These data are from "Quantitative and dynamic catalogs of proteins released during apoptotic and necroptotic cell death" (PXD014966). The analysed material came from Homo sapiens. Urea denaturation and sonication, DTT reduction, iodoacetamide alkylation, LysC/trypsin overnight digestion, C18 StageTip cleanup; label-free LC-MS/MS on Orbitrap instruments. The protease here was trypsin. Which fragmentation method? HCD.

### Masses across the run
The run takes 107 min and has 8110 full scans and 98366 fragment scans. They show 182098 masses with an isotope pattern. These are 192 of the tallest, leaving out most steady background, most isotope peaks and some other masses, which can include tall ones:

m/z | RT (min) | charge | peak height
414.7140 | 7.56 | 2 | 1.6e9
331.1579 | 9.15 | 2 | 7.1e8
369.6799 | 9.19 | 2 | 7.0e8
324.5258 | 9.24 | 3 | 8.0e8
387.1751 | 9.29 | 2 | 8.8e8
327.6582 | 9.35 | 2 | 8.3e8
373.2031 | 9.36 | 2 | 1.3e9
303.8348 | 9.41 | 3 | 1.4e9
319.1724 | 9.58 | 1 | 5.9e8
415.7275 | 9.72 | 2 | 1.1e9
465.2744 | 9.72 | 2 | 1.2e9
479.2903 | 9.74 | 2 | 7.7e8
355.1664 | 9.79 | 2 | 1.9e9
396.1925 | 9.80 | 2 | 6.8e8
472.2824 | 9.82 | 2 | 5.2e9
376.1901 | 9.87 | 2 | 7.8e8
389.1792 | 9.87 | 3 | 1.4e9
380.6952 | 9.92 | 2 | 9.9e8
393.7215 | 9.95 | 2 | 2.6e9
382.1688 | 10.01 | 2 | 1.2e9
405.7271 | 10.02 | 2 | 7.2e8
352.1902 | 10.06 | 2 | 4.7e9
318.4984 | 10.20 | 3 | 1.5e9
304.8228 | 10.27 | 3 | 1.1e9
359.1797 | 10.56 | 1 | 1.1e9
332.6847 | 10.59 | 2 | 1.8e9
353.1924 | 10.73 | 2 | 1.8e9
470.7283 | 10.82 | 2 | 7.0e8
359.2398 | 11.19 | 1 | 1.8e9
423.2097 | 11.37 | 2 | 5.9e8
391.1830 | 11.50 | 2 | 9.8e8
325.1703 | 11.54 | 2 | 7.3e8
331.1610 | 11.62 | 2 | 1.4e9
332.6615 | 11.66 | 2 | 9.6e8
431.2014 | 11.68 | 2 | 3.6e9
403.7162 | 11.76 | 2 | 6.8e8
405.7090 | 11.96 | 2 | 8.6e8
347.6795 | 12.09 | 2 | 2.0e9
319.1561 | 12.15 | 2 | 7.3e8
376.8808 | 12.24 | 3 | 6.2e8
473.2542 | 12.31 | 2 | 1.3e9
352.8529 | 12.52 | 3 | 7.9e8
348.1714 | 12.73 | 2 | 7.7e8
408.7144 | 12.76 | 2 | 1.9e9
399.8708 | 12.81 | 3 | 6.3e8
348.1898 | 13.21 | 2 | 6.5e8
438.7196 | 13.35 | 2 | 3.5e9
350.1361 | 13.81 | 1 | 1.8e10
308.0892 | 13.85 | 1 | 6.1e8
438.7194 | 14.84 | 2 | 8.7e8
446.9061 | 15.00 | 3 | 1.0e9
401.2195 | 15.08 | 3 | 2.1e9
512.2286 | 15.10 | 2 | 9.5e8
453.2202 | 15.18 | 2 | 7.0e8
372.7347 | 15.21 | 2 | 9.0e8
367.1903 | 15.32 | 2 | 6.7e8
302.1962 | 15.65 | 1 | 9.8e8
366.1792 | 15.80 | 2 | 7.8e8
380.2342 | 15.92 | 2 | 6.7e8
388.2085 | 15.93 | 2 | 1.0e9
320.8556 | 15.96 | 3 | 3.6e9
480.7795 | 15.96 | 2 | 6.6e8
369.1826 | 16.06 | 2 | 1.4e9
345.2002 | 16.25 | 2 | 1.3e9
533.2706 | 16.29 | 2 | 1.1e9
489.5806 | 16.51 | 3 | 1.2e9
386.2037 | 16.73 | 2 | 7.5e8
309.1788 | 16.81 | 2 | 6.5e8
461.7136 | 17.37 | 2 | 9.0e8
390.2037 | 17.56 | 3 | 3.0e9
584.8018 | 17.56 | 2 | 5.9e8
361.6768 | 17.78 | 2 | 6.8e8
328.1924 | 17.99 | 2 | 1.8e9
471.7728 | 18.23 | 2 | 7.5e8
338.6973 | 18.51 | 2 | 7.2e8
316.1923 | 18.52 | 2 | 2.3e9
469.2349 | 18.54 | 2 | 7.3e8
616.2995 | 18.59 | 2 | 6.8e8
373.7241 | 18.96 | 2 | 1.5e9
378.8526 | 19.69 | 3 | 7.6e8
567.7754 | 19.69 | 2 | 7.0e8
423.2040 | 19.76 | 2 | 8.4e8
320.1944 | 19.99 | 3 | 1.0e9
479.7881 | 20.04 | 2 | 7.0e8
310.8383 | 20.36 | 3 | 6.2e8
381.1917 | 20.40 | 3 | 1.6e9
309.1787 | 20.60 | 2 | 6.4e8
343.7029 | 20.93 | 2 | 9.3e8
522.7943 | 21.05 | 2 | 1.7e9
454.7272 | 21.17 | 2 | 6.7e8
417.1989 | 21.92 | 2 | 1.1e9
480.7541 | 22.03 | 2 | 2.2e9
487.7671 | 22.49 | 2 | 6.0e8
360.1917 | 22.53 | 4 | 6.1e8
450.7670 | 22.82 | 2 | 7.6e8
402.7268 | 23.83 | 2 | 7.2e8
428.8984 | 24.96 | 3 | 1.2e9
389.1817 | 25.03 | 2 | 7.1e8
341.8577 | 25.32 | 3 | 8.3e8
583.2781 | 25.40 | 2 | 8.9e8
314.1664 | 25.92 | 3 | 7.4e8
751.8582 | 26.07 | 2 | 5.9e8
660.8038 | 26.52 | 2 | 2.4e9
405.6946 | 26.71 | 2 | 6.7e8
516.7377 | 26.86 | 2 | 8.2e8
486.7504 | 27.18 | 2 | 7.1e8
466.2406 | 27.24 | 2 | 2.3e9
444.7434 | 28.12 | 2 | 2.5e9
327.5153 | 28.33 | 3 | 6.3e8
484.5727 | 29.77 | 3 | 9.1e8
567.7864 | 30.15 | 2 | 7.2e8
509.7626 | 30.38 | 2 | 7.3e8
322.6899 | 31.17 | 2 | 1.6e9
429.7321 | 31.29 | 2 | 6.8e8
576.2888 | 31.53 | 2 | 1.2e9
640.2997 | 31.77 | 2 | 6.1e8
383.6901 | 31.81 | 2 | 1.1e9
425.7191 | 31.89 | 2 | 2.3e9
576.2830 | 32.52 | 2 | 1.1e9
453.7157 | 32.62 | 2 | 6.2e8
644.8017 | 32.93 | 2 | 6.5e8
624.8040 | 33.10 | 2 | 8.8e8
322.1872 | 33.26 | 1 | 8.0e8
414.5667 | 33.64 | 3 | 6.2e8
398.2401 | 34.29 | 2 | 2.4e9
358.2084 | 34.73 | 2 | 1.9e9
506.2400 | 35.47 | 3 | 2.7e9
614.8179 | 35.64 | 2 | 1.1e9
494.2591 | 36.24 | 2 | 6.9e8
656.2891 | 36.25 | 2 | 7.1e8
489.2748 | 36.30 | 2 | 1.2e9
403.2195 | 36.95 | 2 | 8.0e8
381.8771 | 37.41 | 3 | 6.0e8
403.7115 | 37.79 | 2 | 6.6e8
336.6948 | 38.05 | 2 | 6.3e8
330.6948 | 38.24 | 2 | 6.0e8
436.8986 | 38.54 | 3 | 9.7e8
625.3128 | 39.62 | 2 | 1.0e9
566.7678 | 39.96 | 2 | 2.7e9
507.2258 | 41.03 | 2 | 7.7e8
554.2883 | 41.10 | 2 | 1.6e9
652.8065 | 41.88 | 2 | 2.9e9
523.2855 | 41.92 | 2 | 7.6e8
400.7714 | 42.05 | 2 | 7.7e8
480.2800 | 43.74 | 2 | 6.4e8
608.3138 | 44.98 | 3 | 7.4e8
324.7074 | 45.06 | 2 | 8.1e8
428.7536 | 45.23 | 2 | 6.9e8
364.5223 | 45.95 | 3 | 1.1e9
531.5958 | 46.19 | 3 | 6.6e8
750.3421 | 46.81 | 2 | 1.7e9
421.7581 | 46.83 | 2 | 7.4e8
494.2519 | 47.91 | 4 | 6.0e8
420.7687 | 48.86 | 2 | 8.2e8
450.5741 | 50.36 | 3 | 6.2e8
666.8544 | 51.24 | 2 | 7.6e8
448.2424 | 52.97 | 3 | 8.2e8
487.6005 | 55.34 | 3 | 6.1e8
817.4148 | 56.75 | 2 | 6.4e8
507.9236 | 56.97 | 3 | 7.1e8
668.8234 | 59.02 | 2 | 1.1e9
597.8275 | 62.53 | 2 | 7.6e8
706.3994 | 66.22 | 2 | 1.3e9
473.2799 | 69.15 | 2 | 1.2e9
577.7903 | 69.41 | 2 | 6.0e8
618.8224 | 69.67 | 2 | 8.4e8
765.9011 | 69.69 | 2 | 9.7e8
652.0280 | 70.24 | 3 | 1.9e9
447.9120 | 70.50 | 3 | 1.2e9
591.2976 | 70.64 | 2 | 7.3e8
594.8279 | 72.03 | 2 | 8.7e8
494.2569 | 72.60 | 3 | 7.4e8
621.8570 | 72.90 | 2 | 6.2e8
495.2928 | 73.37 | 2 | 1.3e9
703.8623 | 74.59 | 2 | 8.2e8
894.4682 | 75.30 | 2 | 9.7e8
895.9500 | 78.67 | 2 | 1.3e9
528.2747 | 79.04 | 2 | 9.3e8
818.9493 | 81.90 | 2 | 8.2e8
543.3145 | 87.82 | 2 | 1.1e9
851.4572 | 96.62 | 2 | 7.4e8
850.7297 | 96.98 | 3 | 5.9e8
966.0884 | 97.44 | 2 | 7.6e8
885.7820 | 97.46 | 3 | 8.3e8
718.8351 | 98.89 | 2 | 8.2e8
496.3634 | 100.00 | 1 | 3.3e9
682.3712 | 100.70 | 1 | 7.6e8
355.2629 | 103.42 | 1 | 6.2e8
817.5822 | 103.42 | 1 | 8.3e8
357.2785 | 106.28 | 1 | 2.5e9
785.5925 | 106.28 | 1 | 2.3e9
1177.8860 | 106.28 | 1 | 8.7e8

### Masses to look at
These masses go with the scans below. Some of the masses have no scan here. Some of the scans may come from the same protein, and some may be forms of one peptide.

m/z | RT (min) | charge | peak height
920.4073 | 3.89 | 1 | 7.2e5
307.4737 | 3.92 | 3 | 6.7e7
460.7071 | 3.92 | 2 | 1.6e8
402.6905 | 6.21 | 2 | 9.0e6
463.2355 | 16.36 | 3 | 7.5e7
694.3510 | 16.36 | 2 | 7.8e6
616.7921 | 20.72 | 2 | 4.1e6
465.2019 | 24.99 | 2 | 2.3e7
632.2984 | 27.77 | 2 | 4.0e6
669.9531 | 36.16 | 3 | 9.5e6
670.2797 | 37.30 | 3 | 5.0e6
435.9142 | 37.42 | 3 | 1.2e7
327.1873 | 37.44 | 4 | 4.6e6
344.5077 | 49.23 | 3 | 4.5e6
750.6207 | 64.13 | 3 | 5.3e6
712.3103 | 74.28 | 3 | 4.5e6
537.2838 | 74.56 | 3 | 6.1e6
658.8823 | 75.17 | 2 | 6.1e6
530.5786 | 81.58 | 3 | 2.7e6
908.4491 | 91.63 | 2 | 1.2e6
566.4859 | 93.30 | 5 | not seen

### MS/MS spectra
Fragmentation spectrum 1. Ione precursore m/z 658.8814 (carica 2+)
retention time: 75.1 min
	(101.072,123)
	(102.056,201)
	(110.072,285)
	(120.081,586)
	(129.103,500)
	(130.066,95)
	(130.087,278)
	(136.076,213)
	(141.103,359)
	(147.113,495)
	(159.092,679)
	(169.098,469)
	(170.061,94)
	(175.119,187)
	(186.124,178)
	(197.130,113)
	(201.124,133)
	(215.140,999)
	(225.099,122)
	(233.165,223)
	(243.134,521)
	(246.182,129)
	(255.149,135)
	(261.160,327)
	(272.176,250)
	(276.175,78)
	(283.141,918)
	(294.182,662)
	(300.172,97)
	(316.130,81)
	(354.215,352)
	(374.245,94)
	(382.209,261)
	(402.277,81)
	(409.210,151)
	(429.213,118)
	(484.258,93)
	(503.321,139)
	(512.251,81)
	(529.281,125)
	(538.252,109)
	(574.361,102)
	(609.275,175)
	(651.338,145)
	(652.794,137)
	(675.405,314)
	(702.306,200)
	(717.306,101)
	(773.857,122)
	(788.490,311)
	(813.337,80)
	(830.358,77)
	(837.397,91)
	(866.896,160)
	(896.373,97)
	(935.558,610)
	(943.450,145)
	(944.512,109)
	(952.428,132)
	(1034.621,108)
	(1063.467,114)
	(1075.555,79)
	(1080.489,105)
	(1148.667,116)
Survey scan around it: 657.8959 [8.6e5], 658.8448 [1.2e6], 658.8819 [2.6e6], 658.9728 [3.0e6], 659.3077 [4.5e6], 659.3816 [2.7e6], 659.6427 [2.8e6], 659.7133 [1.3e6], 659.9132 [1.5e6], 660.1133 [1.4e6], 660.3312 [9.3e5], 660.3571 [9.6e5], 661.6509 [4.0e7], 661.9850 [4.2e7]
Explained peaks:
y1 +K 147.11
y2 +V 246.18
y5 +TGV 503.32
y6 +A 574.36
y7 +T 675.41
y8 +I 788.49
y9 +F 935.56
y10 +V 1034.62
y11 +N 1148.67
b2 +PA 169.10
b3 +N 283.14
b4 +V 382.21
b5 +F 529.28
y1-H2O 129.10
y1-NH3 130.09
b5-NH3 512.25
a2 141.10
a3 255.15
a4 354.22
imm. F 120.08
First choice: PANVFITATGVVK
How sure: confident, 99%
From: Serine/threonine-protein kinase Nek7 (NEK7, Q8TDX7) (or a close relative)

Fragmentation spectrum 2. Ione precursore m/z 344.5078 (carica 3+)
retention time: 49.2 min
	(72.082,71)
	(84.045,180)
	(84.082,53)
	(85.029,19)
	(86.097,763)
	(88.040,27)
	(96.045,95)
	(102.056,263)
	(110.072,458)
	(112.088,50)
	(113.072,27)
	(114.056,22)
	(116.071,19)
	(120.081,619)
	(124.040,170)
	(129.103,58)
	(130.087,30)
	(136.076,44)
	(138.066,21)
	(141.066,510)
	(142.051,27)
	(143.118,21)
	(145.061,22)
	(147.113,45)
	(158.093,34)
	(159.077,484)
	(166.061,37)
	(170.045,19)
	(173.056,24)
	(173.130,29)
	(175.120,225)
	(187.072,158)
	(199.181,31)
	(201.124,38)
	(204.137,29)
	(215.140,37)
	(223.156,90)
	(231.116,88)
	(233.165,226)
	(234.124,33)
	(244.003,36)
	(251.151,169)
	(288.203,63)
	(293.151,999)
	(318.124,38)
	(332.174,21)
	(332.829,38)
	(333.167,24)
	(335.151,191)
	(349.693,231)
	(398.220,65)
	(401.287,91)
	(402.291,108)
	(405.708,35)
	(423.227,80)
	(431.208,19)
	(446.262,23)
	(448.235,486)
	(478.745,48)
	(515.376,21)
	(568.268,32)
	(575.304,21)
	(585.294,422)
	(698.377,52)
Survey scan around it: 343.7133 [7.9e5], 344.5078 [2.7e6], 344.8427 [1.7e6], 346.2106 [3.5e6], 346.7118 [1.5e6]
Explained peaks:
y1 +R 175.12
y2 +C(+57.02) 335.15
y3 +L 448.24
y4 +H 585.29
y4^2 293.15
y5 +L 698.38
y5^2 349.69
y6^2 +F 423.23
b2 +GE 187.07
y1-NH3 158.09
y2-NH3 318.12
y3-NH3 431.21
y4-NH3 568.27
y7-H2O^2 478.75
a2 159.08
int. LH-CO 223.16
int. LH 251.15
int. FLH 398.22
imm. E-H2O 84.05
imm. L/I 86.10
imm. E 102.06
imm. H 110.07
imm. R-NH3 112.09
imm. F 120.08
First choice: GEFLHLC(+57.02)R
How sure: confident, 99%
From: THO complex subunit 2 (THOC2, Q8NI27)

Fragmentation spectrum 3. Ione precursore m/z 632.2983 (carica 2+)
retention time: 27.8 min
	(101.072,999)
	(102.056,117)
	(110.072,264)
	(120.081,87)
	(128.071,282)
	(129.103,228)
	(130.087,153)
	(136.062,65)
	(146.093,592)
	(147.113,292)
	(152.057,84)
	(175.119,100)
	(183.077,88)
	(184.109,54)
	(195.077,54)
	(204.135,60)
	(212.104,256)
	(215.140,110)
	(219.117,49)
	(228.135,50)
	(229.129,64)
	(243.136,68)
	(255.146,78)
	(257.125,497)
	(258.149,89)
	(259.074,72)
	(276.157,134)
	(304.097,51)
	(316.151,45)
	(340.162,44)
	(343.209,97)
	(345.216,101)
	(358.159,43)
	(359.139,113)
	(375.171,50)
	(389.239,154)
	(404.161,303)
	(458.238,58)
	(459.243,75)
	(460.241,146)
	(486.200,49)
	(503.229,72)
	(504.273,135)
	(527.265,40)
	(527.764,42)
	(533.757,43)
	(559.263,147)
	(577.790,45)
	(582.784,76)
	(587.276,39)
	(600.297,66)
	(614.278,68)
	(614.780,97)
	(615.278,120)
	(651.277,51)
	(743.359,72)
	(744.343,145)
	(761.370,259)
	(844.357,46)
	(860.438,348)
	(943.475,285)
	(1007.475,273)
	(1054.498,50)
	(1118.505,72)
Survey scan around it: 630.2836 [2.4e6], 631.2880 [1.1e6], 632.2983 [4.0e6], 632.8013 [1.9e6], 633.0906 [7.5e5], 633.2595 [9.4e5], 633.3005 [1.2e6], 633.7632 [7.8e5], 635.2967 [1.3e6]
Explained peaks:
y1 +K 147.11
y2 +E 276.16
y3 +L 389.24
y4 +D 504.27
y6 +QE 761.37
y7 +V 860.44
y8 +M(+15.99) 1007.48
b2 +(+57.02)-AQ 257.13
b3 +M(+15.99) 404.16
b4 +V 503.23
y1-H2O 129.10
y1-NH3 130.09
y2-H2O 258.15
y6-H2O 743.36
y6-NH3 744.34
y8-CH4SO 943.48
y9-NH3 1118.51
y9-H2O^2 559.26
b3-CH4SO 340.16
b4-NH3 486.20
a1 101.07
a2 229.13
p-CH4SO^2 600.30
int. LE-CO 215.14
int. VQ 228.14
int. LE 243.14
int. EDL 358.16
int. QM(+15.99)V 375.17
imm. E 102.06
First choice: (+57.02)-AQM(+15.99)VQEDLEK
How sure: leaning, 75%
From: Moesin (MSN, P26038), if the peptide is right

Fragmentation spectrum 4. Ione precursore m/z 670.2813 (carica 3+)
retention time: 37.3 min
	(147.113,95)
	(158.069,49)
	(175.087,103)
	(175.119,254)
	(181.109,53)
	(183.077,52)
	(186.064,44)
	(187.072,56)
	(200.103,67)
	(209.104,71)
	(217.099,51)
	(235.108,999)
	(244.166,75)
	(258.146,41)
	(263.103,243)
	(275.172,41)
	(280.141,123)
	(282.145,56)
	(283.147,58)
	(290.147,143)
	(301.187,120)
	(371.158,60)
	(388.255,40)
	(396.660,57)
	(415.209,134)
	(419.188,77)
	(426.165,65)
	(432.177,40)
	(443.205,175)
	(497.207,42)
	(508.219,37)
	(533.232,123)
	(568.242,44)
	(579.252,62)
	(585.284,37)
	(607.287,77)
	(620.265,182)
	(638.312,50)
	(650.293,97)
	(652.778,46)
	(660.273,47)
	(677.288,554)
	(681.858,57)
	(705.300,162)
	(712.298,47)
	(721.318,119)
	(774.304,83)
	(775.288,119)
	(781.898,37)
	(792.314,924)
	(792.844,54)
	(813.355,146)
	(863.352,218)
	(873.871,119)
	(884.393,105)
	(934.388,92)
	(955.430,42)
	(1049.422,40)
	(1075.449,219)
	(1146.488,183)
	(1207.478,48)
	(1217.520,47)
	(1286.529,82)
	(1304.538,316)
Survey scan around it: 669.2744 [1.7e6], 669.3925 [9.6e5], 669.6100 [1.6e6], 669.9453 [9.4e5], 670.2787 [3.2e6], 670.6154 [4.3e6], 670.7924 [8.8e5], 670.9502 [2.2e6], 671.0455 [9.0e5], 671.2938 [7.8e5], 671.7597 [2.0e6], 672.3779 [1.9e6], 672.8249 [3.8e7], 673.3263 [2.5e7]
Explained peaks:
y1 +R 175.12
y2 +D 290.15
y3 +E 419.19
y4 +N 533.23
y5 +S 620.27
y6 +G 677.29
y7 +N(+0.98) 792.31
y7^2 396.66
y8 +A 863.35
y8^2 432.18
y9 +A 934.39
y10 +D 1049.42
y12 +SA 1207.48
y13 +P 1304.54
y13^2 652.78
y17^2 873.87
b2 +DF 263.10
b3 +Y 426.17
b4 +A 497.21
b5 +A 568.24
b6 +H 705.30
b10 1075.45
b11 +A 1146.49
b12 +A 1217.52
y7-H2O 774.30
y7-NH3 775.29
y13-H2O 1286.53
y14-H2O^2 712.30
a2 235.11
int. AH-CO 181.11
int. AD 187.07
int. AH 209.10
int. AAH 280.14
int. PSAD 371.16
int. YAAH 443.21
First choice: DFYAAHPSADAAN(+0.98)GSNEDR
How sure: confident, 99%
From: Polycomb complex protein BMI-1 (BMI1, P35226)

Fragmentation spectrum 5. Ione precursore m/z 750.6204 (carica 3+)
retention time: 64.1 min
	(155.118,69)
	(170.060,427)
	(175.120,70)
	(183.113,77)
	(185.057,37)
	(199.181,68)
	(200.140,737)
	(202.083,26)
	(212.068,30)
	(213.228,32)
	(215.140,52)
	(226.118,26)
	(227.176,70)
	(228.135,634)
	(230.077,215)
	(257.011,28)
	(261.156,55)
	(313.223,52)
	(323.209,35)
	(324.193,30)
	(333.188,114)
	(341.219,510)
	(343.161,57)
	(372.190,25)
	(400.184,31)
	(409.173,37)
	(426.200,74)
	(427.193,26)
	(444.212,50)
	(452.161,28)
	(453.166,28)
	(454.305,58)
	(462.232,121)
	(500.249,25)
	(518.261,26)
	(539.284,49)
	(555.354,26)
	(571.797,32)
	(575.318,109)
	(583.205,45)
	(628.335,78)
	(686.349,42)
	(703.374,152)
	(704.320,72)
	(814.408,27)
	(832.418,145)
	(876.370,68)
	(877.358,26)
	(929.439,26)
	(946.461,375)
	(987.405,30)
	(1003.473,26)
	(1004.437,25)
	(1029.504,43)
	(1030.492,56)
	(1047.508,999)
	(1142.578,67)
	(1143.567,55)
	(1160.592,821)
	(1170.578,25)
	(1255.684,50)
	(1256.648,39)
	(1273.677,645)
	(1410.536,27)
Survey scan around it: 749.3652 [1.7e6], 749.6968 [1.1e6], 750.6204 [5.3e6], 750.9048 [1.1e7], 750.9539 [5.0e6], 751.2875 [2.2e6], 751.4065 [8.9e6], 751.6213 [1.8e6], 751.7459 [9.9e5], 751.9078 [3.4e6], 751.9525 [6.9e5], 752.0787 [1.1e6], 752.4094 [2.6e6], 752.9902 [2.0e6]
Explained peaks: none
First choice: no reliable match
Part of the spectrum fits: NILLTNEQLESAR [z=2] - y1 175.12, b2 228.14, y3 333.19, b3 341.22, b4 454.31, y4 462.23, b5 555.35, y5 575.32, y6 703.37, y7 832.42, y8 946.46, y9 1047.51, y10 1160.59, y11 1273.68

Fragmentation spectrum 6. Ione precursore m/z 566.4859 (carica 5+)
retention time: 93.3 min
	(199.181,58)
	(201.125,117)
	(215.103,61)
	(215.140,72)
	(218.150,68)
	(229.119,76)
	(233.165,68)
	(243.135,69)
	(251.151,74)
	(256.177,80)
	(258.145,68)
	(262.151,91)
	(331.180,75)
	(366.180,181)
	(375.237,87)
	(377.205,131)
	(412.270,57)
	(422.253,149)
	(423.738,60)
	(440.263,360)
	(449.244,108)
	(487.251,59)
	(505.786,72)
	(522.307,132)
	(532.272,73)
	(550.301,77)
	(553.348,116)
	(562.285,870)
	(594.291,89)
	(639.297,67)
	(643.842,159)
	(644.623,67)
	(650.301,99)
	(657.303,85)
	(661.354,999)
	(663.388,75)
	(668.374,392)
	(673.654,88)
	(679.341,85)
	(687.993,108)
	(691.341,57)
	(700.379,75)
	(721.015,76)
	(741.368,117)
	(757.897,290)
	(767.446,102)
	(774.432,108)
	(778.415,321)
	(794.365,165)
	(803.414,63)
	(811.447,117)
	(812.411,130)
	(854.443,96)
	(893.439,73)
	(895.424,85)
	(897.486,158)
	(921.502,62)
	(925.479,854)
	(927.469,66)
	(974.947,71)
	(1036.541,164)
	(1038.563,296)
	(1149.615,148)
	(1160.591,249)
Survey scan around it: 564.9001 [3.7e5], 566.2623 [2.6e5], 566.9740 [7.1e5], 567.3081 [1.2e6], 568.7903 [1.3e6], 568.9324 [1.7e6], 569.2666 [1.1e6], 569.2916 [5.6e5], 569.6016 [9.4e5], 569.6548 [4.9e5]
Explained peaks:
y2 +SR 262.15
y3 +L 375.24
y4 +F 522.31
y7 +AAF 811.45
y9^2 +HD 532.27
y10 +P 1160.59
y16^2 974.95
y16^3 650.30
y17^3 +L 687.99
y18^3 +V 721.02
b2 +RV 256.18
b4 +PS 440.26
b5 +I 553.35
b6 +D 668.37
b7 +V 767.45
y12-NH3^2 691.34
b4-H2O 422.25
a4 412.27
First choice: RVPSIDVLC(+57.02)NEFHTPHDAAFFLSR
How sure: confident, 99%
From: THO complex subunit 2 (THOC2, Q8NI27)

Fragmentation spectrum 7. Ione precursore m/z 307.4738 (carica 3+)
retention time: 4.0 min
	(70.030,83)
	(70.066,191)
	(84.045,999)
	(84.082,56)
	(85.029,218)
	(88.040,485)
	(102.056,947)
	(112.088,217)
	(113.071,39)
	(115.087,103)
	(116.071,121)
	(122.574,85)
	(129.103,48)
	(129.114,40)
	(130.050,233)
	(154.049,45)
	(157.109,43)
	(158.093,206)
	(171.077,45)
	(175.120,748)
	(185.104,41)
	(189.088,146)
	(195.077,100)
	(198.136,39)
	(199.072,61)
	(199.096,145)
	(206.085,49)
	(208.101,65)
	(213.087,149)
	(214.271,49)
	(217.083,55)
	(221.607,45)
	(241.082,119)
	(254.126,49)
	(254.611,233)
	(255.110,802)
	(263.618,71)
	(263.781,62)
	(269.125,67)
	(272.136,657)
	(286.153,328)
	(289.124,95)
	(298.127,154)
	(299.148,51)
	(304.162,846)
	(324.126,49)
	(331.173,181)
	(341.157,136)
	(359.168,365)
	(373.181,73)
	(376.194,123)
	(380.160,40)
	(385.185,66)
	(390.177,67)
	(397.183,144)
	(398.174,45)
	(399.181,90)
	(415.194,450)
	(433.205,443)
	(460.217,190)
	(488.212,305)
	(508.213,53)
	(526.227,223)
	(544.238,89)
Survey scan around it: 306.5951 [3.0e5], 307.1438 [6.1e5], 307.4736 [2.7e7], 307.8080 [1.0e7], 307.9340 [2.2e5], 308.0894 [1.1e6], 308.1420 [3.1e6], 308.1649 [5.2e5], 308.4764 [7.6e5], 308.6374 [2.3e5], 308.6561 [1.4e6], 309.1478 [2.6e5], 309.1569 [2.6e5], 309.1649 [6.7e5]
Explained peaks:
y1 +R 175.12
y2 +E 304.16
y3 +E 433.21
b2 +DR 272.14
b3 +S 359.17
b4 +E 488.21
y1-H2O 157.11
y1-NH3 158.09
y2-H2O 286.15
y3-H2O 415.19
y3-H2O^2 208.10
y4-H2O 544.24
b2-H2O 254.13
b2-NH3 255.11
b3-H2O 341.16
a1 88.04
a3 331.17
a4 460.22
int. SE-CO 189.09
int. SE-H2O 199.07
int. SE 217.08
int. RSE 373.18
imm. E-H2O 84.05
imm. E 102.06
imm. R-NH3 112.09
imm. R 129.11
First choice: DRSEEER
How sure: confident, 98%
From: Moesin (MSN, P26038)

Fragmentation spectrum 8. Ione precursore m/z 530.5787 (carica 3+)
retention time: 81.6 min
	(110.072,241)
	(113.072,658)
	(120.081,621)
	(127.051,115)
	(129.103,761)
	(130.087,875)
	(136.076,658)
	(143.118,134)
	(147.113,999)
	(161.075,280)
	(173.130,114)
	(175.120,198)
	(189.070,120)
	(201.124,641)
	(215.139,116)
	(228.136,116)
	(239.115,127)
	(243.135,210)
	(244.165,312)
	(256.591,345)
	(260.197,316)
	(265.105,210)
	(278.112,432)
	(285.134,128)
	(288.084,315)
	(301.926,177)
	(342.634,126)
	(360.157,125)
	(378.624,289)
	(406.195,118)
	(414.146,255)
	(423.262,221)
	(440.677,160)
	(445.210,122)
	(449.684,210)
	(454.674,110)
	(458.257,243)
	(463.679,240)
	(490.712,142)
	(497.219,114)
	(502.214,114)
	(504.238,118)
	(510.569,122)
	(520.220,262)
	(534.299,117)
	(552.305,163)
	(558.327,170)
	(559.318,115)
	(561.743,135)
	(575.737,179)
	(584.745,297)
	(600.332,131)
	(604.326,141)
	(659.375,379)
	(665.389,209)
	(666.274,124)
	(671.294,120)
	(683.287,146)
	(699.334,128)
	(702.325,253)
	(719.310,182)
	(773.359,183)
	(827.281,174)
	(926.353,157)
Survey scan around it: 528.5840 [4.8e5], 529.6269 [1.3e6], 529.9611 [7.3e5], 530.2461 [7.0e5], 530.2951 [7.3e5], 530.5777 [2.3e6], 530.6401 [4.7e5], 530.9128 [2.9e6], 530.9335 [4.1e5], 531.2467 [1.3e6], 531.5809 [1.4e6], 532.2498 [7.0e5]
Explained peaks: none
First choice: unknown

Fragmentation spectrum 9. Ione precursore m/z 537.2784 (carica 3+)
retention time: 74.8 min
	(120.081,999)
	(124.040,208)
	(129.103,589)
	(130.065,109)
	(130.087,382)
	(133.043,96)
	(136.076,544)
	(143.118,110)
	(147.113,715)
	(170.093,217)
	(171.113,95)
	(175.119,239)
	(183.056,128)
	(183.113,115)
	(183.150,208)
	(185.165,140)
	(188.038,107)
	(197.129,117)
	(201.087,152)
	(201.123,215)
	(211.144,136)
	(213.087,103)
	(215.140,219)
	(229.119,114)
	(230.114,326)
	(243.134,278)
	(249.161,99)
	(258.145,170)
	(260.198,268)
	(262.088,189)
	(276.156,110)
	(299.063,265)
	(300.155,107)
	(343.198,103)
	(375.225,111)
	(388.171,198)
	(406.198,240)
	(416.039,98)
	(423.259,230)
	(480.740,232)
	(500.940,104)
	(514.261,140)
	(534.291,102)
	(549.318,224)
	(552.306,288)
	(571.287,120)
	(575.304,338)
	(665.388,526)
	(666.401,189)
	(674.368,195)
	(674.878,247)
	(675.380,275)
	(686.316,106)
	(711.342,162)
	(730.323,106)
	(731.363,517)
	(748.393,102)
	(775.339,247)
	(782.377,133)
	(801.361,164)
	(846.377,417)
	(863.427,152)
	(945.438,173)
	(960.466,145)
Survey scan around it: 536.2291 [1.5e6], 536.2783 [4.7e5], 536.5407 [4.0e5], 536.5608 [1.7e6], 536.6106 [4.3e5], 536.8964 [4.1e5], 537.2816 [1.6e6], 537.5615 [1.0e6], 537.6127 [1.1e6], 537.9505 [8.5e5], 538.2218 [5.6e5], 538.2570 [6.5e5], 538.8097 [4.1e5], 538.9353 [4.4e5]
Explained peaks:
y1 +K 147.11
y2 +L 260.20
y3 +Y 423.26
y4 +E 552.31
y5 +L 665.39
y11^2 674.88
y12^2 +M(+15.99) 748.39
b2 +(+57.02)-GM(+15.99) 262.09
b6 775.34
b6^2 388.17
b7 +A 846.38
b8 +V 945.44
y1-H2O 129.10
y1-NH3 130.09
y4-H2O 534.29
b6-CH4SO 711.34
b7-CH4SO 782.38
int. LEY 406.20
int. LRED 514.26
imm. Y 136.08
y11^2+i 675.38
First choice: (+57.02)-GM(+15.99)LREDAVLEYLK
How sure: fairly confident, 85%
From: Moesin (MSN, P26038)

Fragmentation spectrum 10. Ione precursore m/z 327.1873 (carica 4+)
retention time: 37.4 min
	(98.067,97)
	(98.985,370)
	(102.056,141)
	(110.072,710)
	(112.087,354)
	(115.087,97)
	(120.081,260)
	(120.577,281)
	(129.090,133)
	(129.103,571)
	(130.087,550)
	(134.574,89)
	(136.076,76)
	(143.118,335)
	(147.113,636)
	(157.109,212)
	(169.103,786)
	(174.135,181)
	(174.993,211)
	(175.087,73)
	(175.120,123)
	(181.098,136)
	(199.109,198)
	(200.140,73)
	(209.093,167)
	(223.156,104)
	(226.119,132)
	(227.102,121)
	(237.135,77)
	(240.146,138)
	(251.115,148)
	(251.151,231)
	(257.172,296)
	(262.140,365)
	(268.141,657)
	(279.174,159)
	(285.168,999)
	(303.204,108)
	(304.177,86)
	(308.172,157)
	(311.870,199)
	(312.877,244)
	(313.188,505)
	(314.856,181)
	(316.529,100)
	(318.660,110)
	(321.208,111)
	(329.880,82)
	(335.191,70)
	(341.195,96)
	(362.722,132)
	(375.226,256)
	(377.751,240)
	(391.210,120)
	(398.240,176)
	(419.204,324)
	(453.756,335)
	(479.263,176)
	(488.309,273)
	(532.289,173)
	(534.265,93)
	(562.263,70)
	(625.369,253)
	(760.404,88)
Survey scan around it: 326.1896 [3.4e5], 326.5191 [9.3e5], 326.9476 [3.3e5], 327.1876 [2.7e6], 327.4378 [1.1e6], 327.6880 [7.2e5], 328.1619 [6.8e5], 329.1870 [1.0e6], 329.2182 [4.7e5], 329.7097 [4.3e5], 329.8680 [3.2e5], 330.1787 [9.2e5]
Explained peaks:
y1 +K 147.11
y2 +D 262.14
y3 +L 375.23
y4 +L 488.31
y5 +H 625.37
y5^2 313.19
y6^2 +V 362.72
y7^2 +A 398.24
y9^3 +PE 341.20
b2 +RQ 285.17
y1-H2O 129.10
y1-NH3 130.09
y8-H2O^2 453.76
b2-NH3 268.14
b2-NH3^2 134.57
a2 257.17
int. PE-CO 199.11
int. PE-H2O 209.09
int. HL-CO 223.16
int. QP 226.12
int. PE 227.10
int. VH 237.14
int. HL 251.15
int. AVH 308.17
int. HLLD 479.26
int. PEAVH 534.27
imm. E 102.06
imm. H 110.07
imm. R-NH3 112.09
First choice: RQPEAVHLLDK
How sure: confident, 99%
From: Nuclear pore complex protein Nup205 (NUP205, Q92621)

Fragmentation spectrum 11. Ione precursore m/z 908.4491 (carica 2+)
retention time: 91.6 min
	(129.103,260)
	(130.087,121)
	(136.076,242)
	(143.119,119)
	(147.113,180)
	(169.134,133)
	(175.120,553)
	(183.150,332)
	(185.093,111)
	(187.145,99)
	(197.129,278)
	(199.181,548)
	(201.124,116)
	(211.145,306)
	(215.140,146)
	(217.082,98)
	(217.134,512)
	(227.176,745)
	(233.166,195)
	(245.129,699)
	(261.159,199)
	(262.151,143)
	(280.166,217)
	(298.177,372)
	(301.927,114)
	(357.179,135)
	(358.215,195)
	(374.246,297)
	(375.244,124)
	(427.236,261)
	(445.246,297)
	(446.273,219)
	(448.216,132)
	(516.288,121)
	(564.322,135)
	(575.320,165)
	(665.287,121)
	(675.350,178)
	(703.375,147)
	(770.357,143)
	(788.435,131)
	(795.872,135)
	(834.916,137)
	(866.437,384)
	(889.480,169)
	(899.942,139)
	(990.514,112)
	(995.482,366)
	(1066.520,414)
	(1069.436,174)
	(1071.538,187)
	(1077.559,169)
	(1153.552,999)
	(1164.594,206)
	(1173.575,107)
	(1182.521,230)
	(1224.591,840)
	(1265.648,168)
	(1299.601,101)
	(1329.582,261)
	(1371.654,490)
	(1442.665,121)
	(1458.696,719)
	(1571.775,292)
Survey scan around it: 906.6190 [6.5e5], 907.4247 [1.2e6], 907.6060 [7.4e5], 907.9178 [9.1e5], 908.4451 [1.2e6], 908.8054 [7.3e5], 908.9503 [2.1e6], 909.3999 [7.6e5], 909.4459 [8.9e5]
Explained peaks:
y1 +R 175.12
y2 +S 262.15
y4 +AL 446.27
y5 +E 575.32
y6 +Q 703.38
y7 +Y 866.44
y8 +E 995.48
y9 +A 1066.52
y10 +S 1153.55
y11 +A 1224.59
y12 +F 1371.65
y13 +S 1458.70
y14 +L 1571.78
y15^2 +P 834.92
b2 +FP 245.13
b3 +L 358.22
b4 +S 445.25
b4-H2O 427.24
a2 217.13
p-NH3^2 899.94
int. PL-CO 183.15
int. LS 201.12
int. PL 211.15
int. PLS-H2O 280.17
int. PLS 298.18
imm. Y 136.08
First choice: FPLSFASAEYQEALSR
How sure: confident, 99%
From: N-acetylgalactosamine-6-sulfatase (GALNS, P34059)

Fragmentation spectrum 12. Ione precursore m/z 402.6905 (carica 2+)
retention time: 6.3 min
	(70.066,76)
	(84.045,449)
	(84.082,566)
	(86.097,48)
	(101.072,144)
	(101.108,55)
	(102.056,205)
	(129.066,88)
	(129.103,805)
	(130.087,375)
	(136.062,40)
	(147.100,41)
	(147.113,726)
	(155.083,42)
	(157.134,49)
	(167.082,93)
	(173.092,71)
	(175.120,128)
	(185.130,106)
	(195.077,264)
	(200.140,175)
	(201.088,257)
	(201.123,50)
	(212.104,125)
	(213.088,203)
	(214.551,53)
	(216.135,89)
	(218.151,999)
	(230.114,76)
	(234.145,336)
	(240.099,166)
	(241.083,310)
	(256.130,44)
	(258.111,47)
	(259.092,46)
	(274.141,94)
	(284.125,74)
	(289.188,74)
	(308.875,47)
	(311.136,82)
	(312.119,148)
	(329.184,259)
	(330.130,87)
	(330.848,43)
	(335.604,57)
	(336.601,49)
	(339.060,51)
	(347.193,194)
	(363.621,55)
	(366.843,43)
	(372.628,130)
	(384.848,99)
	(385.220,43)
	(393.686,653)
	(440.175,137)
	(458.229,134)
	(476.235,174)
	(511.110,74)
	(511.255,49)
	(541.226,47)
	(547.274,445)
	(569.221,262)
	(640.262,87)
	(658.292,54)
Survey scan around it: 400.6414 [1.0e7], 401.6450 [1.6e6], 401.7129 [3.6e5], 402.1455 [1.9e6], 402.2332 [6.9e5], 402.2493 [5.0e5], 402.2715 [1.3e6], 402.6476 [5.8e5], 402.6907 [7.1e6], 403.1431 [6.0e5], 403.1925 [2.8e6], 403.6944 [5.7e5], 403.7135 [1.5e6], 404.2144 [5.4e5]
Explained peaks:
y1 +K 147.11
y2 +A 218.15
y3 +E 347.19
y4 +E 476.24
y5 +A 547.27
y5^2 274.14
b2 +QE 258.11
y1-H2O 129.10
y1-NH3 130.09
y2-H2O 200.14
y2-NH3 201.12
y3-H2O 329.18
y4-H2O 458.23
b2-H2O 240.10
b2-NH3 241.08
b3-H2O 311.14
b3-NH3 312.12
b4-H2O 440.18
b5-H2O 569.22
b6-H2O 640.26
a1 101.07
a2 230.11
p-H2O^2 393.69
int. EA-CO 173.09
int. EA 201.09
int. EE 259.09
int. EAE 330.13
imm. E-H2O 84.05
imm. K-NH3 84.08
imm. K 101.11
imm. E 102.06
First choice: QEAEEAK
How sure: confident, 99%
From: Moesin (MSN, P26038)

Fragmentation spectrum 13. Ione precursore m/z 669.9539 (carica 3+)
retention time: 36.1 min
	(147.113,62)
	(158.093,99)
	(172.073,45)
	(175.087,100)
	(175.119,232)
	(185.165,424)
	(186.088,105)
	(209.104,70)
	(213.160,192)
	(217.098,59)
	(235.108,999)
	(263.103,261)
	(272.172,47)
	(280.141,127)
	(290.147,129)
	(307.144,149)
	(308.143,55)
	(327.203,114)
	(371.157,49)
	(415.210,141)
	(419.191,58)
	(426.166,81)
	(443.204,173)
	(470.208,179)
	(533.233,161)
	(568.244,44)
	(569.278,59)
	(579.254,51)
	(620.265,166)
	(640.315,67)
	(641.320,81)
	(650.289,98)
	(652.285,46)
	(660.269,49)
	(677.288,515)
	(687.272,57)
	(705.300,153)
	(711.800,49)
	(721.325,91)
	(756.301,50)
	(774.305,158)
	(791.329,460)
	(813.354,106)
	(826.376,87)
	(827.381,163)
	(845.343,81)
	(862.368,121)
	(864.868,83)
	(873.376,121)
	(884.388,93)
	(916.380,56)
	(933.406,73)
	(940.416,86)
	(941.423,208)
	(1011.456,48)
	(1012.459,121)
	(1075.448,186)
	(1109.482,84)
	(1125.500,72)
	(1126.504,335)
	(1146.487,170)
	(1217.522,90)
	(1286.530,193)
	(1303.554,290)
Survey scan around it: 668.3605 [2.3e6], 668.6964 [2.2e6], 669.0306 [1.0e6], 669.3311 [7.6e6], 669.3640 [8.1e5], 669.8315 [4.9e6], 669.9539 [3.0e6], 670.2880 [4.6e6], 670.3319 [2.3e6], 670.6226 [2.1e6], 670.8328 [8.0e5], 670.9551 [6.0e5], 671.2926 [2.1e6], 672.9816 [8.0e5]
Compared with scan 4, the neutral mass is about 0.98 Da lighter. Shared peaks include scan 4's b11, b12, y1, y2, y3, y4, y5 and y6. Moved by the same mass, divided by the ion's charge: scan 4's y7 to 791.33, y8 to 862.37, y9 to 933.41, y13 to 1303.55, y13^2 to 652.29.
Explained peaks:
y1 +R 175.12
y2 +D 290.15
y3 +E 419.19
y4 +N 533.23
y5 +S 620.27
y6 +G 677.29
y7 +N 791.33
y8 +A 862.37
y9 +A 933.41
y13 1303.55
y13^2 652.29
y17^2 873.38
b2 +DF 263.10
b3 +Y 426.17
b5 +AA 568.24
b6 +H 705.30
b10 1075.45
b11 +A 1146.49
b12 +A 1217.52
y1-NH3 158.09
y7-NH3 774.31
y8-NH3 845.34
y9-NH3 916.38
y13-NH3 1286.53
y14-H2O^2 711.80
y17-NH3^2 864.87
a2 235.11
int. NG 172.07
int. AN 186.09
int. AH 209.10
int. AAH 280.14
int. PSAD 371.16
int. YAAH 443.20
First choice: DFYAAHPSADAANGSNEDR
How sure: confident, 99%
From: Polycomb complex protein BMI-1 (BMI1, P35226)
Looks chimeric with: LVNANGEAVYC(+57.02)K [z=2] - y1 147.11, b2 213.16, y2 307.14, b3 327.20, y3 470.21, y4 569.28, y5 640.32, y7 826.38, y8 940.42, y9 1011.46, y10 1125.50

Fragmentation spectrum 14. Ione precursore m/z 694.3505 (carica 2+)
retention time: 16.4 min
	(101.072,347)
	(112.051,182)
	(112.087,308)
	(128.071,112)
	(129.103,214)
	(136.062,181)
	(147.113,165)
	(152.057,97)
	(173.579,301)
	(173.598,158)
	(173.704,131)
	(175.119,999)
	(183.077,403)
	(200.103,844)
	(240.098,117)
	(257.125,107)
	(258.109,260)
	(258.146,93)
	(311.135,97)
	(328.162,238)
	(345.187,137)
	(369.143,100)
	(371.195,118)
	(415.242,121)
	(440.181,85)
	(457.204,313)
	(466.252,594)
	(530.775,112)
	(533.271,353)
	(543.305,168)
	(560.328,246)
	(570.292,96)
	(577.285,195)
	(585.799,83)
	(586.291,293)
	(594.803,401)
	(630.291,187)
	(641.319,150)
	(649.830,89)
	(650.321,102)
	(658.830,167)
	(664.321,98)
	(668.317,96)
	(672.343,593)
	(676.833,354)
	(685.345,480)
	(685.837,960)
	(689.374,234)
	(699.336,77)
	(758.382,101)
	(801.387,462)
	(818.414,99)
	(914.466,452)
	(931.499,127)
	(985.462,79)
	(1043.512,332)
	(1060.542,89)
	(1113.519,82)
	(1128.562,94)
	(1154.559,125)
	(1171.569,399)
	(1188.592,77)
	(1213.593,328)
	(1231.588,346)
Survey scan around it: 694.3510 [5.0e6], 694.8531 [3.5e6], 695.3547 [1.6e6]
Explained peaks:
y1 +R 175.12
y4 +QTR 560.33
y5 +E 689.37
y5^2 345.19
y6 +E 818.41
y7 +L 931.50
y7^2 466.25
y8 +E 1060.54
y8^2 530.78
y9 +Q 1188.59
y9^2 594.80
y10^2 +Q 658.83
b2 +AQ 200.10
b3 +Q 328.16
b4 +E 457.20
b5 +L 570.29
b6 +E 699.34
b10 1213.59
y3-NH3 415.24
y4-NH3 543.31
y5-NH3 672.34
y6-NH3 801.39
y7-NH3 914.47
y8-NH3 1043.51
y9-NH3 1171.57
y9-H2O^2 585.80
y9-NH3^2 586.29
y10-H2O^2 649.83
y10-NH3^2 650.32
b2-NH3 183.08
b3-NH3 311.14
b4-NH3 440.18
p-H2O^2 685.35
p-NH3^2 685.84
int. QE-H2O 240.10
int. QQ 257.13
int. QE 258.11
int. QEL 371.20
imm. Q 101.07
imm. R-NH3 112.09
First choice: AQQELEEQTRR
How sure: confident, 99%
From: Moesin (MSN, P26038)

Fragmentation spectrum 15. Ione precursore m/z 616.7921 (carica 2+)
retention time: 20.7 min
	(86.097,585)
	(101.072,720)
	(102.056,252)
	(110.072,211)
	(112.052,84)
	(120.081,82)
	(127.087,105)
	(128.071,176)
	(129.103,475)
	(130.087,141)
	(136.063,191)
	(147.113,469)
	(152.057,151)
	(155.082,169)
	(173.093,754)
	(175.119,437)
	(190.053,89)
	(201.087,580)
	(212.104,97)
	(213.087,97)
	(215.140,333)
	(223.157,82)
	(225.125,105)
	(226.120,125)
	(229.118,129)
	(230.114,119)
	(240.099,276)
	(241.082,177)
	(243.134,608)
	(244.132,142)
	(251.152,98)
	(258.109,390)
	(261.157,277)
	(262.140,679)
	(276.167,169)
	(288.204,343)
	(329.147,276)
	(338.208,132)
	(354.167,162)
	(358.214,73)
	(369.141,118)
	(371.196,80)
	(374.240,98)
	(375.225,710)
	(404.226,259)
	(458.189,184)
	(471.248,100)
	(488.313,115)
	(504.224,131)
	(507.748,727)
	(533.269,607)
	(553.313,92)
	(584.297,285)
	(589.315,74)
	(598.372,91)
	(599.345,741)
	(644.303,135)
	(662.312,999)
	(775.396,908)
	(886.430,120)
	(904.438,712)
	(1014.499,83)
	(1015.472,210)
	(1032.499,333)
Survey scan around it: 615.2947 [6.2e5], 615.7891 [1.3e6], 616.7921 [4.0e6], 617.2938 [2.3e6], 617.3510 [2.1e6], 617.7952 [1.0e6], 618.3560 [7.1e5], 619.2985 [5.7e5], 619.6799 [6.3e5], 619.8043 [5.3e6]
Explained peaks:
y1 +R 175.12
y2 +T 276.17
y3 +Q 404.23
y4 +E 533.27
y5 +E 662.31
y6 +L 775.40
y7 +E 904.44
y8 +Q 1032.50
b2 +AQ(+0.98) 201.09
b3 +Q 329.15
b4 +E 458.19
y5-H2O 644.30
y7-H2O 886.43
y8-NH3 1015.47
y8-H2O^2 507.75
a2 173.09
int. QT-H2O 212.10
int. EL-CO 215.14
int. EL-H2O 225.13
int. QT 230.11
int. EL 243.13
int. Q(+0.98)Q 258.11
int. QEL 371.20
imm. L/I 86.10
imm. Q 101.07
imm. E 102.06
First choice: AQ(+0.98)QELEEQTR
How sure: confident, 98%
From: Moesin (MSN, P26038)

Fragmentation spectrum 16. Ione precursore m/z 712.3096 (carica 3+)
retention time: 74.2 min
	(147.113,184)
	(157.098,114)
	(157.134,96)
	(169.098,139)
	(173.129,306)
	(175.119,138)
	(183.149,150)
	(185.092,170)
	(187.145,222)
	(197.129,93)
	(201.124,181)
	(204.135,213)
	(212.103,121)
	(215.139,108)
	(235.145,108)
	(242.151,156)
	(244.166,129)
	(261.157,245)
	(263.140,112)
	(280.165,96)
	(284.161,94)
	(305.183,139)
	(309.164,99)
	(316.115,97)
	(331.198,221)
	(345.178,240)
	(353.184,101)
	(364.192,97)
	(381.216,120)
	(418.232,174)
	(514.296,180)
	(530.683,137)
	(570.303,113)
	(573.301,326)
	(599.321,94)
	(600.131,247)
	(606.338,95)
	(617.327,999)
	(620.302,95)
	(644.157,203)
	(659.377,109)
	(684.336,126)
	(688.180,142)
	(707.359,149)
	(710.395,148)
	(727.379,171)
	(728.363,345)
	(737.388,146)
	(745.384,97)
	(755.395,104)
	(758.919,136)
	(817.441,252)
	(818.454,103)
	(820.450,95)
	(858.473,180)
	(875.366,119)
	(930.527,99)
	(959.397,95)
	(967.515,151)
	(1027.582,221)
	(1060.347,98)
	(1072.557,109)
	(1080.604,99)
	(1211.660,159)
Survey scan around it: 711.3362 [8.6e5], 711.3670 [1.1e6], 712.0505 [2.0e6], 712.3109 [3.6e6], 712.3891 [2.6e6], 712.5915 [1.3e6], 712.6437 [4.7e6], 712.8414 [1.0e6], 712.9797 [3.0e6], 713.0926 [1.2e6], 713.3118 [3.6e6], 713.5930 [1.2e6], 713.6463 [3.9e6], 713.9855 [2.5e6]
Explained peaks:
y1 +K 147.11
y2 +G 204.14
y3 +T 305.18
y6 +PNT 617.33
y6^2 309.16
y7 +Q 745.38
y8 +I 858.47
b2 +VT 201.12
b6 688.18
y6-H2O 599.32
y7-H2O 727.38
y7-NH3 728.36
y7-H2O^2 364.19
y17-NH3^2 959.40
b3-H2O 284.16
a2 173.13
First choice: VTTM(+15.99)DAELEFAIQPNTTGK with an iron(III) ion in place of three protons (+52.911 Da); the site is not settled
How sure: tentative, 40%
From: Moesin (MSN, P26038) (or a close relative), if the peptide is right

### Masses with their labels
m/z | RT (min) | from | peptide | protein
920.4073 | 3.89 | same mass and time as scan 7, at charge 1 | DRSEEER | MSN
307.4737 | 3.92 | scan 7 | DRSEEER | MSN
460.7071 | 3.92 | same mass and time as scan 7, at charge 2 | DRSEEER | MSN
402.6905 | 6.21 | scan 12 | QEAEEAK | MSN
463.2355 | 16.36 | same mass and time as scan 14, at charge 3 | AQQELEEQTRR | MSN
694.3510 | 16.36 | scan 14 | AQQELEEQTRR | MSN
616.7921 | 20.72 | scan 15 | AQ(+0.98)QELEEQTR | MSN
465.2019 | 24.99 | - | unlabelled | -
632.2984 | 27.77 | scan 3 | (+57.02)-AQM(+15.99)VQEDLEK (uncertain) | MSN, if the peptide is right
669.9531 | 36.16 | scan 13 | DFYAAHPSADAANGSNEDR | BMI1
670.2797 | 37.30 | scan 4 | DFYAAHPSADAAN(+0.98)GSNEDR | BMI1
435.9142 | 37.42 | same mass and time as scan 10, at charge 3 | RQPEAVHLLDK | NUP205
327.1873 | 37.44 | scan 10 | RQPEAVHLLDK | NUP205
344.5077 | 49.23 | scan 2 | GEFLHLC(+57.02)R | THOC2
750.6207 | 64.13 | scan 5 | unlabelled | -
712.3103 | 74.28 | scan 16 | VTTM(+15.99)DAELEFAIQPNTTGK, carrying an iron(III) ion in place of three protons (+52.911 Da) at an undetermined site (only a guess) | MSN (or a close relative), if the peptide is right
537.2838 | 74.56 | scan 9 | (+57.02)-GM(+15.99)LREDAVLEYLK | MSN
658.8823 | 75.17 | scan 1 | PANVFITATGVVK | NEK7 (or a close relative)
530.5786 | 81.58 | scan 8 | unlabelled | -
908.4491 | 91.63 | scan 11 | FPLSFASAEYQEALSR | GALNS
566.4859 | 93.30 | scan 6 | RVPSIDVLC(+57.02)NEFHTPHDAAFFLSR | THOC2

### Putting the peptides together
- Scans 2 and 6: 2 peptides of THO complex subunit 2 (THOC2, Q8NI27). These scans cover residues 22-29 and 796-819 of its 1593 residues.
- Scans 7, 9, 12, 14 and 15: 5 peptides of Moesin (MSN, P26038). These scans cover residues 181-193, 361-371, 394-400 and 502-508 of its 577 residues. Scans 3 and 16 may belong here too.